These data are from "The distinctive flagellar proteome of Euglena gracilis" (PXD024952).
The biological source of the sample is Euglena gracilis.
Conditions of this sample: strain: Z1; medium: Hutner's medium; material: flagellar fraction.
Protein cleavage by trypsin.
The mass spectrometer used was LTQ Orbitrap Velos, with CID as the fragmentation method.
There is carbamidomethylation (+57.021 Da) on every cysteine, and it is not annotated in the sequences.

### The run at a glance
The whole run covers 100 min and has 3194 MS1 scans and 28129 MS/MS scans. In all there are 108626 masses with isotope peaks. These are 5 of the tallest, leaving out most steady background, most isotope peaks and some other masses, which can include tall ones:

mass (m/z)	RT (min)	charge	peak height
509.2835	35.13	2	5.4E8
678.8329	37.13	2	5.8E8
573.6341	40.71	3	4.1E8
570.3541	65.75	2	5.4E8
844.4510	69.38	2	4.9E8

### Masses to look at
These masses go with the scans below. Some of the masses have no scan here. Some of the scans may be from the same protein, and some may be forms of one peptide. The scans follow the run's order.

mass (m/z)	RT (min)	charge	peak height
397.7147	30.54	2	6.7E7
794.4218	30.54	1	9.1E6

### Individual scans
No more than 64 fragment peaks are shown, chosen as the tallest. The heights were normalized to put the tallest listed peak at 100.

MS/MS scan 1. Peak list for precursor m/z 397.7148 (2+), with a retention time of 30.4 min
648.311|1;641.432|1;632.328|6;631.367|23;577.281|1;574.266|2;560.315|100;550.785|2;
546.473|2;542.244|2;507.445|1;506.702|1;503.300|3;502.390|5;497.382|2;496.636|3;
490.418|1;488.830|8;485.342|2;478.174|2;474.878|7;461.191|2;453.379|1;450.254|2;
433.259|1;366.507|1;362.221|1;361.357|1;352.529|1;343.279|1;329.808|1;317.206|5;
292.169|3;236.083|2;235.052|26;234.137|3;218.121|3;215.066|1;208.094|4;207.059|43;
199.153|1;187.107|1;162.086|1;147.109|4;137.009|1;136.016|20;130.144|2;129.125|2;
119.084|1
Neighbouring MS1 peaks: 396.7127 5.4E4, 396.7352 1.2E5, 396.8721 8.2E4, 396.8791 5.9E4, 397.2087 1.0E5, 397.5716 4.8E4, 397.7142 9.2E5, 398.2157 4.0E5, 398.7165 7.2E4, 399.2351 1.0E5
Peptide: YAGWVAK
ID confidence: almost certain, 99%
From: phosphopyruvate hydratase (eno02, Q9LEK7, Euglena gracilis)
Identified fragments: 147.11 y1, 317.21 y3, 503.30 y4, 560.32 y5, 577.28 b5, 631.37 y6, 648.31 b6

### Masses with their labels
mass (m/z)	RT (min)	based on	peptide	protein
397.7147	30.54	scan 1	YAGWVAK	eno02
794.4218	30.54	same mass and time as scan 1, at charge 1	YAGWVAK	eno02